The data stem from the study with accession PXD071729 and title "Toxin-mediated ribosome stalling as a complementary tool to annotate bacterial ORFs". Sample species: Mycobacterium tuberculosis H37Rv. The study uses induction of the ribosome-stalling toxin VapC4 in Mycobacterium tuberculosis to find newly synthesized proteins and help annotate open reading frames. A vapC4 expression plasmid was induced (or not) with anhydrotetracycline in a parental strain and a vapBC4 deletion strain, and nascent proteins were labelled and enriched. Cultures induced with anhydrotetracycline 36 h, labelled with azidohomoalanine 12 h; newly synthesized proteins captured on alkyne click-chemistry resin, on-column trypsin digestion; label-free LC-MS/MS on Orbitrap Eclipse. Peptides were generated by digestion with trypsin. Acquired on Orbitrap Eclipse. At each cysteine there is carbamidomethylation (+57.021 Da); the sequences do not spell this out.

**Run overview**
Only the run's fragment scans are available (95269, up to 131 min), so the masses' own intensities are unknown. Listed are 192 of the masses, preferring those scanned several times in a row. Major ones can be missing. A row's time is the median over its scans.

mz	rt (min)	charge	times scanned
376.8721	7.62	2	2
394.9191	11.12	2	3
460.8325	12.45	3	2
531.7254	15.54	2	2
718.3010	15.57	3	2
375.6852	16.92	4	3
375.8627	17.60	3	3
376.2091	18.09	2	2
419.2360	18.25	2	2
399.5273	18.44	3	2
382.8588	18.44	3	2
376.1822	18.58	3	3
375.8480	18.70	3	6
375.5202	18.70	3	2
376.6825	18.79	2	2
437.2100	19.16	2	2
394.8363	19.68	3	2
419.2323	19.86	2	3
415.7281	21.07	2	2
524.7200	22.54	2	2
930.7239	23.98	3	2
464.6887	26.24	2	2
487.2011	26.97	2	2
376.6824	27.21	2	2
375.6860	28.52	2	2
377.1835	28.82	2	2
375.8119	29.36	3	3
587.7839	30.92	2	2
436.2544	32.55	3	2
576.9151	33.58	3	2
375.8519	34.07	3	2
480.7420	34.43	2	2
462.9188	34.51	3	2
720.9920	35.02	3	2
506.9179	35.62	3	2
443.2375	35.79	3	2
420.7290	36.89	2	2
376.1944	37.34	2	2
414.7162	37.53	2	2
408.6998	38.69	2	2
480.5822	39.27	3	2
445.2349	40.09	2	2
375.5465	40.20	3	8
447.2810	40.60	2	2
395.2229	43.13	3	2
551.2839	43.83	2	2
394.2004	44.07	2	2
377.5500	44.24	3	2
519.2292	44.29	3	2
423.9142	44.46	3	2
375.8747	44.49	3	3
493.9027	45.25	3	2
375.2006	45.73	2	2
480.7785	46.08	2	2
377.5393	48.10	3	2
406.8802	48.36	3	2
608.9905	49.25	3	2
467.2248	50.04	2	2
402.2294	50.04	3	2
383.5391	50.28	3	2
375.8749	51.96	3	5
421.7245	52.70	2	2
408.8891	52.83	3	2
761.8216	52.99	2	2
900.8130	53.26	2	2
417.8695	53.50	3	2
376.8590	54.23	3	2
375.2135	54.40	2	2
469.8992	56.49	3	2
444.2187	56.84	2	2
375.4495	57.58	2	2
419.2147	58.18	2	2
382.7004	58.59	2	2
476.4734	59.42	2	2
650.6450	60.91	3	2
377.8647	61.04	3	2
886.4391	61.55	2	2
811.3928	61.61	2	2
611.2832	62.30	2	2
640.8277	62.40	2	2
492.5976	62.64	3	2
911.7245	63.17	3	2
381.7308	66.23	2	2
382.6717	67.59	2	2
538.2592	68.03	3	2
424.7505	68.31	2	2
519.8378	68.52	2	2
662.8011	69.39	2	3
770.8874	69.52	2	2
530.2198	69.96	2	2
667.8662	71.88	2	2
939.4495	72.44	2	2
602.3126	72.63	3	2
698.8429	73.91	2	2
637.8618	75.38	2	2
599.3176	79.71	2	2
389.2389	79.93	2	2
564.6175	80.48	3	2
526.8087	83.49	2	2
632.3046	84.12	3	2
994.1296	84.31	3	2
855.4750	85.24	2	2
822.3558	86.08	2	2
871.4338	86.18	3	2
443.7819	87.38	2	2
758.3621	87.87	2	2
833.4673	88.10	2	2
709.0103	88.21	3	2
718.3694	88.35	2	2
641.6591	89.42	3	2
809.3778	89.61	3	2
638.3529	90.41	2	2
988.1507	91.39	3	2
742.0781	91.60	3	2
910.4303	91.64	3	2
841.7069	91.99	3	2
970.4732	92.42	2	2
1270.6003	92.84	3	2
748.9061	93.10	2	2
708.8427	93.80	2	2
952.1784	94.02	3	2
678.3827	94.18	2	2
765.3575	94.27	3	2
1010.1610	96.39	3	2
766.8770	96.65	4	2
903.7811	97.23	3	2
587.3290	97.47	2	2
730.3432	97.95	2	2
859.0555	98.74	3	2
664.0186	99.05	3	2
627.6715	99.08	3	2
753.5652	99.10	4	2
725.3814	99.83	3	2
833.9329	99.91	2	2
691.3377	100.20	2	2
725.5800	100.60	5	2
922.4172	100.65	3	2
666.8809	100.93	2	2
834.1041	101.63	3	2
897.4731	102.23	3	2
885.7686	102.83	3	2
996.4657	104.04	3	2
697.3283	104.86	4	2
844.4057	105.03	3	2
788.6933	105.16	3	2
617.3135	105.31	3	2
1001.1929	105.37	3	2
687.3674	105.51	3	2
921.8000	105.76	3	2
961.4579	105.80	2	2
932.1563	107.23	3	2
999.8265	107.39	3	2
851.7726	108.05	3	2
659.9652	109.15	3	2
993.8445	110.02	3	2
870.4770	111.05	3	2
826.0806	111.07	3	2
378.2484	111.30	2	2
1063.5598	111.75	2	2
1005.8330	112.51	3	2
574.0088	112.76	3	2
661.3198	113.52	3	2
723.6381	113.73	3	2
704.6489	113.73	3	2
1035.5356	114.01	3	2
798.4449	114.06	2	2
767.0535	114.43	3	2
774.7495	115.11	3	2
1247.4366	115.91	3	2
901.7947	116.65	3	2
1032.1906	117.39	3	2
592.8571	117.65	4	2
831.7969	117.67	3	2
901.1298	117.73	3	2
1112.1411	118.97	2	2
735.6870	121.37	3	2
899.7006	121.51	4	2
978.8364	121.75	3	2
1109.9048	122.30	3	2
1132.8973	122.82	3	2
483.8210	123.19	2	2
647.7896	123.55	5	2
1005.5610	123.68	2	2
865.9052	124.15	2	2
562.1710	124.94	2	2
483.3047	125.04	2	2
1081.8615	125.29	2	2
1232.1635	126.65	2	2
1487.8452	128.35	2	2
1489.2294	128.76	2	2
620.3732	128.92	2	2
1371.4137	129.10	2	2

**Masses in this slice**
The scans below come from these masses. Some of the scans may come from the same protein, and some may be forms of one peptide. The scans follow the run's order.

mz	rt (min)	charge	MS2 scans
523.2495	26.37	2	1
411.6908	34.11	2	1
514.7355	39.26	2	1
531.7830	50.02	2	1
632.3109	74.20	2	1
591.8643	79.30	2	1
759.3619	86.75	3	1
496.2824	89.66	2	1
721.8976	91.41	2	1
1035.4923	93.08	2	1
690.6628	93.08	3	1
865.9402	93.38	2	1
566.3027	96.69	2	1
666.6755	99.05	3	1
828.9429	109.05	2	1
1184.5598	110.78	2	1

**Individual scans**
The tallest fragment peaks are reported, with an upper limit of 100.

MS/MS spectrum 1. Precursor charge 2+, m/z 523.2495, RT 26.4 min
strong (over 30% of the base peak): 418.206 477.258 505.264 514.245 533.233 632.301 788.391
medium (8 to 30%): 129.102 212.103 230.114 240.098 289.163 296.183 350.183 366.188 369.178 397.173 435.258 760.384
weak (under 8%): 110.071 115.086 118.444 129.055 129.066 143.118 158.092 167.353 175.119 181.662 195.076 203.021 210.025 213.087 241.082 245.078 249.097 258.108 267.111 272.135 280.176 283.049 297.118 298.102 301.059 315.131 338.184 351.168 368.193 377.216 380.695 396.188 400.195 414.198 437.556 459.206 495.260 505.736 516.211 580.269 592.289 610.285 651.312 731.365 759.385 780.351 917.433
Fragment ions:
- 175.12: y1 +R
- 289.16: y3 +GG
- 418.21: y4 +E
- 533.23: y5 +D
- 632.30: y6 +V
- 731.37: y7 +V
- 366.19: y7²⁺
- 788.39: y8 +G
- 917.43: y9 +E
- 258.11: b2 +QE
- 315.13: b3 +G
- 414.20: b4 +V
- 158.09: y1-NH3
- 272.14: y3-NH3
- 400.20: y4-H2O
- 516.21: y5-NH3
- 240.10: b2-H2O
- 241.08: b2-NH3
- 297.12: b3-H2O
- 298.10: b3-NH3
- 396.19: b4-H2O
- 397.17: b4-NH3
- 495.26: b5-H2O
- 610.29: b6-H2O
- 230.11: a2
- 514.25: precursor-H2O²⁺
- 245.08: int DE
Leading candidate: QEGVVDEGGR [secure]
From: Homoserine dehydrogenase (hom, P9WPX1)

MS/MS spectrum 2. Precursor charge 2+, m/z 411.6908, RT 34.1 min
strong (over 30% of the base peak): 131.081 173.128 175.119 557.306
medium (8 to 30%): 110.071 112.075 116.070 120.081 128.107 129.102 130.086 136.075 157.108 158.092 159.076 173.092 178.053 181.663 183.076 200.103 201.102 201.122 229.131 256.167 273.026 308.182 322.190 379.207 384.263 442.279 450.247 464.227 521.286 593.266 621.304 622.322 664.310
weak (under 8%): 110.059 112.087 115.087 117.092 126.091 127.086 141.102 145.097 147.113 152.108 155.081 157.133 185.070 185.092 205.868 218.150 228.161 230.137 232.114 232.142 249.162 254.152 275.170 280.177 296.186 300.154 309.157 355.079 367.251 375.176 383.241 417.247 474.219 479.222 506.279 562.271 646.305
Fragment ions:
- 175.12: y1 +R
- 464.23: y3 +AW[+31.9898]
- 593.27: y4 +E
- 664.31: y5 +A
- 159.08: b2 +SA
- 157.11: y1-H2O
- 158.09: y1-NH3
- 375.18: y2-H2O
- 646.31: y5-H2O
- 131.08: a2
- 112.09: imm. R-NH3
Leading candidate: SAAEAW[+31.9898]R [probable]
From: Putative S-adenosyl-L-methionine-dependent methyltransferase Rv3399 (Rv3399, P9WFH1) (or a close relative)

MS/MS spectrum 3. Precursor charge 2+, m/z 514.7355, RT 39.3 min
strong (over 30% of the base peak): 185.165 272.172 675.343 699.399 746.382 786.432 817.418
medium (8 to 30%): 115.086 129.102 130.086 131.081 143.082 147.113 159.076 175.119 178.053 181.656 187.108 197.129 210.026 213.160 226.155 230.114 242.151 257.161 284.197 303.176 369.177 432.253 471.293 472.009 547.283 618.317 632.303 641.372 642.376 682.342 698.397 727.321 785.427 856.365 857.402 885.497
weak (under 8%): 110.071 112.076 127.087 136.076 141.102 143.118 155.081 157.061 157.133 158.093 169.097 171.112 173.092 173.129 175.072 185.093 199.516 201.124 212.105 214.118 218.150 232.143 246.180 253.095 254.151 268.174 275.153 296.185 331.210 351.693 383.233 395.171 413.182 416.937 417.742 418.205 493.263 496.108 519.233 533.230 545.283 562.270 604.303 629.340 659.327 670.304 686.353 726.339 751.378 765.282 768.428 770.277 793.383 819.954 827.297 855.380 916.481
Relative to scan 1, this peptide measures about 17.03 Da lighter. Recurring here: scan 1's y1, y4, y5 and y6.
Fragment ions:
- 175.12: y1 +R
- 232.14: y2 +G
- 418.21: y4 +EG
- 533.23: y5 +D
- 632.30: y6 +V
- 158.09: y1-NH3
Leading candidate: [-17.0265]-QEGVVDEGGR [probable]
From: Homoserine dehydrogenase (hom, P9WPX1)
Probably mixed in: LVAAGASEVGR, 2+, precursor 515.29. Ions: b2 213.16, b3 284.20, y3 331.21, y5 547.28, y6 618.32, y7 675.34, y8 746.38, y9 817.42, y10 916.48

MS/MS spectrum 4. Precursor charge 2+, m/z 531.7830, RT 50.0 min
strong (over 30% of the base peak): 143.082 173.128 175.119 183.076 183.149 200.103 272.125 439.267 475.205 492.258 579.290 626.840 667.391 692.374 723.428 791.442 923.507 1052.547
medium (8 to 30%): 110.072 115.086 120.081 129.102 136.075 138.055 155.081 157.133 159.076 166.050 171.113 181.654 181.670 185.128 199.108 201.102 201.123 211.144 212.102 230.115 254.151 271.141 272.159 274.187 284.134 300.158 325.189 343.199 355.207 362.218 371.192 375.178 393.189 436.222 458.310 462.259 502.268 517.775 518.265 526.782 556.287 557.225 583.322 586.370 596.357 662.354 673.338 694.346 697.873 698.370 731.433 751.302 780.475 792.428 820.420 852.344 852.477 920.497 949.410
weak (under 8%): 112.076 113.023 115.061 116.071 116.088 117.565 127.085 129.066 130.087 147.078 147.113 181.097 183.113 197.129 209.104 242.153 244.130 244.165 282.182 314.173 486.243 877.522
Fragment ions:
- 175.12: y1 +R
- 492.26: y4 +GPY
- 579.29: y5 +S
- 692.37: y6 +I
- 791.44: y7 +V
- 143.08: b2 +AA
- 272.13: b3 +E
- 371.19: b4 +V
- 115.09: a2
- 244.13: a3
- 343.20: a4
- 300.16: int AEV
- 136.08: imm. Y
- 116.09: a2+i
Leading candidate: AAEVISGPYR [secure]
From: Epoxide hydrolase A (ephA, I6YGS0)
Probably mixed in: AQAASLEAEHQAIVR, 3+, precursor 531.95. Ions: b2 200.10, b3 271.14, y2 274.19, y4 458.31, y5 586.37, y6 723.43, y8 923.51, y9 1052.55

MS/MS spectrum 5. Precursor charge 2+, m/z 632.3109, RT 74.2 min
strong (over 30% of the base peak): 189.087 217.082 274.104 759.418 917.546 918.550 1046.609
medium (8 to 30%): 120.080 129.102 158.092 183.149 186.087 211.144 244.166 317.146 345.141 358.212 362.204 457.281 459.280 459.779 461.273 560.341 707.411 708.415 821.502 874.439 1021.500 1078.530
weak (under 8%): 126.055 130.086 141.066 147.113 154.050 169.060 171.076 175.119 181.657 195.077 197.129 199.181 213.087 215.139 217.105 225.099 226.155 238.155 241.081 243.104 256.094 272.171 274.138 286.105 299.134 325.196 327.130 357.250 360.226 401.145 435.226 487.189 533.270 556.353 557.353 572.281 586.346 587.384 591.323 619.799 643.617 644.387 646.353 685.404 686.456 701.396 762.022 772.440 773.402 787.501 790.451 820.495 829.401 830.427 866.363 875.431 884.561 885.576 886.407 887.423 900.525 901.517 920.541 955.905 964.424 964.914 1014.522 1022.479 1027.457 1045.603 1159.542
Fragment ions:
- 435.23: y4
- 591.32: y5 +R
- 759.42: y7 +PA
- 874.44: y8 +D
- 1021.50: y9 +F
- 1078.53: y10 +G
- 186.09: b2 +NA
- 243.10: b3 +G
- 829.40: b8
- 169.06: b2-NH3
- 225.10: b3-H2O
- 487.19: b5-H2O
- 158.09: a2
- 120.08: imm. F
Leading candidate: NAGFDPARPTAF [favoured]
From: Putative S-adenosyl-L-methionine-dependent methyltransferase Rv3399 (Rv3399, P9WFH1) (or a close relative), if the peptide is right

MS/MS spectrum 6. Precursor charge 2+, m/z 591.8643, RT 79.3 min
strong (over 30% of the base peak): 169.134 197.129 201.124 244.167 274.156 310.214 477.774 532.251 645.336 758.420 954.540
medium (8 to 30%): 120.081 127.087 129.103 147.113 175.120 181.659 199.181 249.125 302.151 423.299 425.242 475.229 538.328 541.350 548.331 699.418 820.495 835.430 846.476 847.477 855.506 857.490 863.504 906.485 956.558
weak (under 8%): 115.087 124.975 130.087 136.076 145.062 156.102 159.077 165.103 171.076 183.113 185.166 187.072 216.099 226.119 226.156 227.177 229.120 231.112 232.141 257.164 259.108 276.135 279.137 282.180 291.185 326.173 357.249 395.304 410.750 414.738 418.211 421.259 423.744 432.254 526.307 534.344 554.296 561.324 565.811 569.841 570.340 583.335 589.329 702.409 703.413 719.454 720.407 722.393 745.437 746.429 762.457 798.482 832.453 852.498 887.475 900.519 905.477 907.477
Fragment ions:
- 175.12: y1 +R
- 232.14: y2 +G
- 541.35: y5 +PLV
- 699.42: y7 +GT
- 798.48: y8 +V
- 855.51: y9 +G
- 956.56: y10 +T
- 227.18: b2 +LL
- 310.21: b3-H2O
- 199.18: a2
Leading candidate: LLTGVGTPLVGR [probable]
From: Probable adenylyltransferase/sulfurtransferase MoeZ (moeB2, L7N674)
Probably mixed in: DIPVLIGGGGER, 2+, precursor 591.83. Ions: b2 229.12, b3 326.17, b4 425.24, y5 475.23, y6 532.25, b5 538.33, y7 645.34, y8 758.42, y9 857.49, y10 954.54

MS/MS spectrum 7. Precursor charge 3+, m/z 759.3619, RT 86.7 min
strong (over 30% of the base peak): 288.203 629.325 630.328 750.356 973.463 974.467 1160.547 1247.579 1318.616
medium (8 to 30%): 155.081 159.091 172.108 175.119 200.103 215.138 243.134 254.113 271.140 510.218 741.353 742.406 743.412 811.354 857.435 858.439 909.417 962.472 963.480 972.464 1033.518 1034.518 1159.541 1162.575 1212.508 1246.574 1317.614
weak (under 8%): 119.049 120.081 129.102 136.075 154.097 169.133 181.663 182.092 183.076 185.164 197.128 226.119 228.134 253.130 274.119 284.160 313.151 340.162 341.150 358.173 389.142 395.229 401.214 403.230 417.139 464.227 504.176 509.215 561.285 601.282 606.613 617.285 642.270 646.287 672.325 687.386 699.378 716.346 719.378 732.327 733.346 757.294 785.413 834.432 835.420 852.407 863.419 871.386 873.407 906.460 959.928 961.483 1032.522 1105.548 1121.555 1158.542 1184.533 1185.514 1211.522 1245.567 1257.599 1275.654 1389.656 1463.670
Fragment ions: none
Leading candidate: no confident match
Part of the spectrum fits: QAASWDDLPEDIR, 2+, precursor 758.36. Ions: y1 175.12, b2 200.10, b3 271.14, y2 288.20, b4 358.17, y3 403.23, y5 629.33, y6 742.41, y7 857.44, y8 972.46, y9 1158.54, y10 1245.57

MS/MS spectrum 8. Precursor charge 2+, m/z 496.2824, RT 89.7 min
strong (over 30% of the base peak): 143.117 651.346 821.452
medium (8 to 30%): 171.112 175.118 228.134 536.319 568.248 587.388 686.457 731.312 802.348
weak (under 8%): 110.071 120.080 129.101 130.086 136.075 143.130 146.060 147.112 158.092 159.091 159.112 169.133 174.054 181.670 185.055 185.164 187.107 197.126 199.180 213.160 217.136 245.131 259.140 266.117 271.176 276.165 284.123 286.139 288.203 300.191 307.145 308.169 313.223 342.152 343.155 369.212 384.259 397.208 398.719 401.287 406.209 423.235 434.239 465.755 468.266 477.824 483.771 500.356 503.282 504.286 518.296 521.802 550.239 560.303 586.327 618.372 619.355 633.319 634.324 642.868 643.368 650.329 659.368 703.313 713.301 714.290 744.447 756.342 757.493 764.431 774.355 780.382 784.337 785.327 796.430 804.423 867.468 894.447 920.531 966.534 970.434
Fragment ions:
- 175.12: y1 +R
- 276.17: y2 +T
- 423.24: y3 +F
- 536.32: y4 +L
- 651.35: y5 +D
- 764.43: y6 +I
- 821.45: y7 +G
- 920.53: y8 +V
- 171.11: b2 +AV
- 228.13: b3 +G
- 158.09: y1-NH3
- 259.14: y2-NH3
- 406.21: y3-NH3
- 634.32: y5-NH3
- 804.42: y7-NH3
- 143.12: a2
- 286.14: int GID
- 120.08: imm. F
Leading candidate: AVGIDLFTR [secure]
From: Putative S-adenosyl-L-methionine-dependent methyltransferase Rv3399 (Rv3399, P9WFH1) (or a close relative)

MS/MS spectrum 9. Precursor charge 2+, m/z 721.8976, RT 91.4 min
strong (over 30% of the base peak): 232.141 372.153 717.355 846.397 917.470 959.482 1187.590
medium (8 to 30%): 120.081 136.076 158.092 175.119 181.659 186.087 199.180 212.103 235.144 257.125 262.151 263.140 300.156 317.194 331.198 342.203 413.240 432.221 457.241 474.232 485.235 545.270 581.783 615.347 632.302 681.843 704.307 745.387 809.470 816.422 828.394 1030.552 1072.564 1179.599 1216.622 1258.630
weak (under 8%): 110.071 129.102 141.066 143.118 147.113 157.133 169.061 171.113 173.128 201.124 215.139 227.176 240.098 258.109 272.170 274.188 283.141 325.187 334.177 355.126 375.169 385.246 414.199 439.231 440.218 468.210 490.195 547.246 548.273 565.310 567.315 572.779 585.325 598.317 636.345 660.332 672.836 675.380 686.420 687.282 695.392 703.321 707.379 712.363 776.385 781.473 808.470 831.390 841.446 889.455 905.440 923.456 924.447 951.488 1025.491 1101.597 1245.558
Fragment ions:
- 175.12: y1 +R
- 262.15: y2 +S
- 474.23: y4 +PD
- 545.27: y5 +A
- 632.30: y6 +S
- 745.39: y7 +L
- 816.42: y8 +A
- 917.47: y9 +T
- 1030.55: y10 +I
- 1101.60: y11 +A
- 1216.62: y12 +D
- 227.18: b2 +LL
- 342.20: b3 +D
- 413.24: b4 +A
- 158.09: y1-NH3
- 199.18: a2
- 385.25: a4
- 300.16: int LDA
Leading candidate: LLDAITALSAPDSR [secure]
From: Putative S-adenosyl-L-methionine-dependent methyltransferase Rv3399 (Rv3399, P9WFH1) (or a close relative)
Probably mixed in: NAADIIEGLDDAAR, 2+, precursor 722.36. Ions: b2 186.09, b3 257.13, y3 317.19, b4 372.15, y4 432.22, b5 485.24, y5 547.25, b6 598.32, y6 660.33, y7 717.36, y8 846.40, y9 959.48, y10 1072.56, y11 1187.59, y12 1258.63

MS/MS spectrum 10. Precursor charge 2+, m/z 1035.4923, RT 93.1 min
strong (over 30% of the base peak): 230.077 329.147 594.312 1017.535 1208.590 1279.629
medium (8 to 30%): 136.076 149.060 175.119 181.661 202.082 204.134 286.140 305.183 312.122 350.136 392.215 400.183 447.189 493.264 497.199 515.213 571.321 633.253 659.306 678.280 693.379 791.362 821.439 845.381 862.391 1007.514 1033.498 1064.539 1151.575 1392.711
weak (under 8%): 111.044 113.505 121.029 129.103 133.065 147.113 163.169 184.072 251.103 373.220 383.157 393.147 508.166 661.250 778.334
Fragment ions:
- 147.11: y1 +K
- 204.13: y2 +G
- 305.18: y3 +T
- 392.22: y4 +S
- 493.26: y5 +T
- 594.31: y6 +T
- 693.38: y7 +V
- 821.44: y8 +Q
- 1007.51: y9 +W
- 1064.54: y10 +G
- 1151.58: y11 +S
- 1208.59: y12 +G
- 1279.63: y13 +A
- 1392.71: y14 +L
- 230.08: b2 +ND
- 329.15: b3 +V
- 400.18: b4 +A
- 515.21: b5 +D
- 678.28: b6 +Y
- 791.36: b7 +L
- 862.39: b8 +A
- 129.10: y1-H2O
- 312.12: b3-NH3
- 383.16: b4-NH3
- 497.20: b5-H2O
- 661.25: b6-NH3
- 202.08: a2
- 286.14: int DVA
- 350.14: int ADY
- 136.08: imm. Y
Leading candidate: NDVADYLAGSGWQVTTSTGK [secure]
From: Putative S-adenosyl-L-methionine-dependent methyltransferase Rv3399 (Rv3399, P9WFH1) (or a close relative)

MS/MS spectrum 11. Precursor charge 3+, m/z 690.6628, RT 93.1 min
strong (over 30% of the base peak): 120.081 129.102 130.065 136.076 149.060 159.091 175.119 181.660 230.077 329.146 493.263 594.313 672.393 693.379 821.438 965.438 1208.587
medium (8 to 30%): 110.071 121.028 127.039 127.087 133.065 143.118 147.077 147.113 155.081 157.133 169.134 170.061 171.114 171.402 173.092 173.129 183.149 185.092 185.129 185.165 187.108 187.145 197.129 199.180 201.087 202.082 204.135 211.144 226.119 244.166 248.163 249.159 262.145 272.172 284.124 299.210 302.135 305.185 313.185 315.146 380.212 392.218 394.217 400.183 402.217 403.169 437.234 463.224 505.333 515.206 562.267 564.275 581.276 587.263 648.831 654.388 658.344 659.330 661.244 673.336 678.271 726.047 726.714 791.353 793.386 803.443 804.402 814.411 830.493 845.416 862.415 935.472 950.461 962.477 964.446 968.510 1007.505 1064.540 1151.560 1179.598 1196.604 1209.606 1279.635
The same neutral mass as scan 10, in a different charge state and at about the same time. Recurring here: that scan's y6, y7, y8, y9, y10, y11, y12 and y13.
Fragment ions:
- 147.11: y1 +K
- 204.14: y2 +G
- 305.19: y3 +T
- 392.22: y4 +S
- 493.26: y5 +T
- 594.31: y6 +T
- 693.38: y7 +V
- 821.44: y8 +Q
- 1007.51: y9 +W
- 1064.54: y10 +G
- 1151.56: y11 +S
- 1208.59: y12 +G
- 1279.64: y13 +A
- 230.08: b2 +ND
- 329.15: b3 +V
- 400.18: b4 +A
- 515.21: b5 +D
- 678.27: b6 +Y
- 791.35: b7 +L
- 129.10: y1-H2O
- 187.11: y2-NH3
- 804.40: y8-NH3
- 402.22: y8-H2O²⁺
- 862.42: y17-H2O²⁺
- 661.24: b6-NH3
- 202.08: a2
- 136.08: imm. Y
- 159.09: imm. W
Leading candidate: NDVADYLAGSGWQVTTSTGK [secure]
From: Putative S-adenosyl-L-methionine-dependent methyltransferase Rv3399 (Rv3399, P9WFH1) (or a close relative)

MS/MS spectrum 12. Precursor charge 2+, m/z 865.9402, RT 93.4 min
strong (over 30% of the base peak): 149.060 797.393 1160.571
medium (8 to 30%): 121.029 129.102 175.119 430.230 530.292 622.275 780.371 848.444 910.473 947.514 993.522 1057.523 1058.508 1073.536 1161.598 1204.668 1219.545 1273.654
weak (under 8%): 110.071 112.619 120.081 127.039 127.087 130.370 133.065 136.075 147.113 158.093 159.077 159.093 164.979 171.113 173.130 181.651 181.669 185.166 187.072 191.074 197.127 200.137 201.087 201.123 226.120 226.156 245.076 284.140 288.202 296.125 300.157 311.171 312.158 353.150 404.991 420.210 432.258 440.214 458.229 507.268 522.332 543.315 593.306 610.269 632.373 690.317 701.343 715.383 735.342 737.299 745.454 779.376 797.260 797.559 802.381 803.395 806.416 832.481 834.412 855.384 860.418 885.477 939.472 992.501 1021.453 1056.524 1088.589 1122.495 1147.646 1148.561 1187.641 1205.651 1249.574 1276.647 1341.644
Fragment ions:
- 175.12: y1 +R
- 797.39: y7
- 910.47: y8 +L
- 1073.54: y9 +Y
- 1160.57: y10 +S
- 1273.65: y11 +L
- 159.08: b2 +SA
- 458.23: b5 +EGL
- 158.09: y1-NH3
- 779.38: y7-H2O
- 780.37: y7-NH3
- 1056.52: y9-NH3
- 440.21: b5-H2O
- 803.40: b8-H2O
- 430.23: a5
- 300.16: int EGL
- 136.08: imm. Y
Leading candidate: SAEGLLSYLPPQGQDR [probable]
From: Putative S-adenosyl-L-methionine-dependent methyltransferase Rv3399 (Rv3399, P9WFH1) (or a close relative)

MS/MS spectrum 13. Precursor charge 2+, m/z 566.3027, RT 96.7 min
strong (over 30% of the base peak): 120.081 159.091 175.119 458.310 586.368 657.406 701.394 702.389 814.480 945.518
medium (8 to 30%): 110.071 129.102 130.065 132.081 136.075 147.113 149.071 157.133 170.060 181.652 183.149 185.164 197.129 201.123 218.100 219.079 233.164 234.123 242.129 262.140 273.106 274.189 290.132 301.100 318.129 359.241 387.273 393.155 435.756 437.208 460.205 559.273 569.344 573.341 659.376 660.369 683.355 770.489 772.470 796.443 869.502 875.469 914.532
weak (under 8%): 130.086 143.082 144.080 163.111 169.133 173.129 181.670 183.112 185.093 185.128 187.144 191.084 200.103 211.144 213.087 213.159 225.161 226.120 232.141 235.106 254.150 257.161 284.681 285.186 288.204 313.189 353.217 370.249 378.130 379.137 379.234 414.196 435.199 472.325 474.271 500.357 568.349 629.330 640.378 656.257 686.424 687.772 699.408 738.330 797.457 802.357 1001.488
Fragment ions:
- 175.12: y1 +R
- 288.20: y2 +I
- 359.24: y3 +A
- 472.33: y4 +I
- 586.37: y5 +N
- 701.39: y6 +D
- 814.48: y7 +I
- 945.52: y8 +M
- 318.13: b2 +WM
- 569.34: y5-NH3
- 797.46: y7-NH3
- 290.13: a2
- 159.09: imm. W
Leading candidate: WMIDNIAIR [secure]
From: Putative S-adenosyl-L-methionine-dependent methyltransferase Rv3399 (Rv3399, P9WFH1) (or a close relative)

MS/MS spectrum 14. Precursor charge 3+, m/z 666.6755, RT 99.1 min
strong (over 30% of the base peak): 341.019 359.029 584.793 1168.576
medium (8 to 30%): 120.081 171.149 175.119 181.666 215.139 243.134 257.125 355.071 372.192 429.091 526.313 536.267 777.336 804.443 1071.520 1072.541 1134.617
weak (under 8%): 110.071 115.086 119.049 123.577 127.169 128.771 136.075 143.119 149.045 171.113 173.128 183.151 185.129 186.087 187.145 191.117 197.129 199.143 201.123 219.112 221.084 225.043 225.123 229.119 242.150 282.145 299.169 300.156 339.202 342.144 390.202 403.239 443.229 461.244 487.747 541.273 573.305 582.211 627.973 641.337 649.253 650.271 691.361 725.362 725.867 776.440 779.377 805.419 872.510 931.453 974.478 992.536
Fragment ions:
- 175.12: y1 +R
- 526.31: y4 +HIT
- 641.34: y5 +D
- 974.48: y8 +FAD
- 487.75: y8²⁺
- 1071.52: y9 +P
- 536.27: y9²⁺
- 1168.58: y10 +P
- 584.79: y10²⁺
- 243.13: b2 +EL
- 390.20: b3 +F
- 461.24: b4 +A
- 725.36: y13-NH3²⁺
- 225.12: b2-H2O
- 372.19: b3-H2O
- 443.23: b4-H2O
- 215.14: a2
- 143.12: int GL-CO
- 171.11: int GL
- 186.09: int QG
- 191.12: int FA-CO
- 219.11: int FA
- 257.13: int AQG
- 110.07: imm. H
- 120.08: imm. F
- 725.87: y13-NH3²⁺+i
Leading candidate: ELFAAQGLPPFADDHITR [secure]
From: Putative S-adenosyl-L-methionine-dependent methyltransferase Rv3399 (Rv3399, P9WFH1)

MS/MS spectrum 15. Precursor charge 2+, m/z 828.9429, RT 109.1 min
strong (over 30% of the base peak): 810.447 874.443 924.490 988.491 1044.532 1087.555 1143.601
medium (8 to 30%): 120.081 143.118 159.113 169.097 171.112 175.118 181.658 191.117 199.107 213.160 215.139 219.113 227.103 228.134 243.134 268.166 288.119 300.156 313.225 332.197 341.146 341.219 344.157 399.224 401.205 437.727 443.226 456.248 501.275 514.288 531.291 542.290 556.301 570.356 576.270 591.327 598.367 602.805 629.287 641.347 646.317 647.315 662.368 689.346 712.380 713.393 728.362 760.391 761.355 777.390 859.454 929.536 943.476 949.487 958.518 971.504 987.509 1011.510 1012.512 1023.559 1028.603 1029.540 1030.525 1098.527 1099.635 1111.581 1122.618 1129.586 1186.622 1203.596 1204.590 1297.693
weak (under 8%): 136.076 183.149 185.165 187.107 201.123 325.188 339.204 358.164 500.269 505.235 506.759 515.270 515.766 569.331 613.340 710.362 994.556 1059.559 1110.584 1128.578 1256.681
Fragment ions:
- 175.12: y1 +R
- 531.29: y5
- 646.32: y6 +D
- 761.36: y7 +D
- 874.44: y8 +L
- 987.51: y9 +L
- 1044.53: y10 +G
- 1143.60: y11 +V
- 1256.68: y12 +L
- 215.14: b2 +LT
- 401.21: b4 +AD
- 514.29: b5 +L
- 629.29: y6-NH3
- 268.17: b3-H2O
- 228.13: int VGA
- 288.12: int TAD
- 300.16: int ADL
- 399.22: int ADLV
Leading candidate: LTADLVGLLDDVGAER [secure]
From: Epoxide hydrolase A (ephA, I6YGS0)
Probably mixed in: AFLEDLAVVTGGQVVNPDAGM[+15.9949]VLR, 3+, precursor 829.77. Ions: b2 219.11, b3 332.20, b5 576.27, y5 591.33, y6 662.37, b7 760.39, y7 777.39, b8 859.45, y9 988.49, y10 1087.56, y11 1186.62

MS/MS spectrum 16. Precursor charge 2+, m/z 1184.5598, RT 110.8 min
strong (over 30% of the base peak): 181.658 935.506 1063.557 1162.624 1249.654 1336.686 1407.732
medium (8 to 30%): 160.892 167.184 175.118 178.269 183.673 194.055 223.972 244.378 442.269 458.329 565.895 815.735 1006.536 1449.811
Fragment ions:
- 175.12: y1 +R
- 935.51: y9
- 1006.54: y10 +A
- 1063.56: y11 +G
- 1162.62: y12 +V
- 1249.65: y13 +S
- 1336.69: y14 +S
- 1407.73: y15 +A
Leading candidate: TDNDTWDLASSVGATATMIATAR [probable]
From: Putative S-adenosyl-L-methionine-dependent methyltransferase Rv3399 (Rv3399, P9WFH1) (or a close relative)

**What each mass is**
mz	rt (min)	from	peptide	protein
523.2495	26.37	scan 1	QEGVVDEGGR	hom
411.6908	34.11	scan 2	SAAEAW[+31.9898]R	Rv3399 (or a close relative)
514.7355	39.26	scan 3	[-17.0265]-QEGVVDEGGR	hom
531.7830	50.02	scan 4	AAEVISGPYR	ephA
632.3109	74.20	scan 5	NAGFDPARPTAF (uncertain)	Rv3399 (or a close relative), if the peptide is right
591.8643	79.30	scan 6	LLTGVGTPLVGR	moeB2
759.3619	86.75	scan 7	unknown	-
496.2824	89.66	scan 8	AVGIDLFTR	Rv3399 (or a close relative)
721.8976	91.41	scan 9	LLDAITALSAPDSR	Rv3399 (or a close relative)
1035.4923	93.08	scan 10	NDVADYLAGSGWQVTTSTGK	Rv3399 (or a close relative)
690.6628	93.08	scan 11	NDVADYLAGSGWQVTTSTGK	Rv3399 (or a close relative)
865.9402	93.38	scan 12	SAEGLLSYLPPQGQDR	Rv3399 (or a close relative)
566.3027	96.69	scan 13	WMIDNIAIR	Rv3399 (or a close relative)
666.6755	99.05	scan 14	ELFAAQGLPPFADDHITR	Rv3399
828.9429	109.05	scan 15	LTADLVGLLDDVGAER	ephA
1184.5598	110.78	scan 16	TDNDTWDLASSVGATATMIATAR	Rv3399 (or a close relative)

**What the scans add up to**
- Scans 2, 8, 9, 10, 11, 12, 13, 14 and 16: 8 peptides of Putative S-adenosyl-L-methionine-dependent methyltransferase Rv3399 (Rv3399, P9WFH1). These scans cover residues 46-68, 90-98, 118-126, 223-252, 275-281 and 299-336 of its 348 residues. 7 of the peptides could also come from a close relative. Scan 5 may belong here too.
- Scans 4 and 15: 2 peptides of Epoxide hydrolase A (ephA, I6YGS0). These scans cover residues 81-96 and 280-289 of its 322 residues.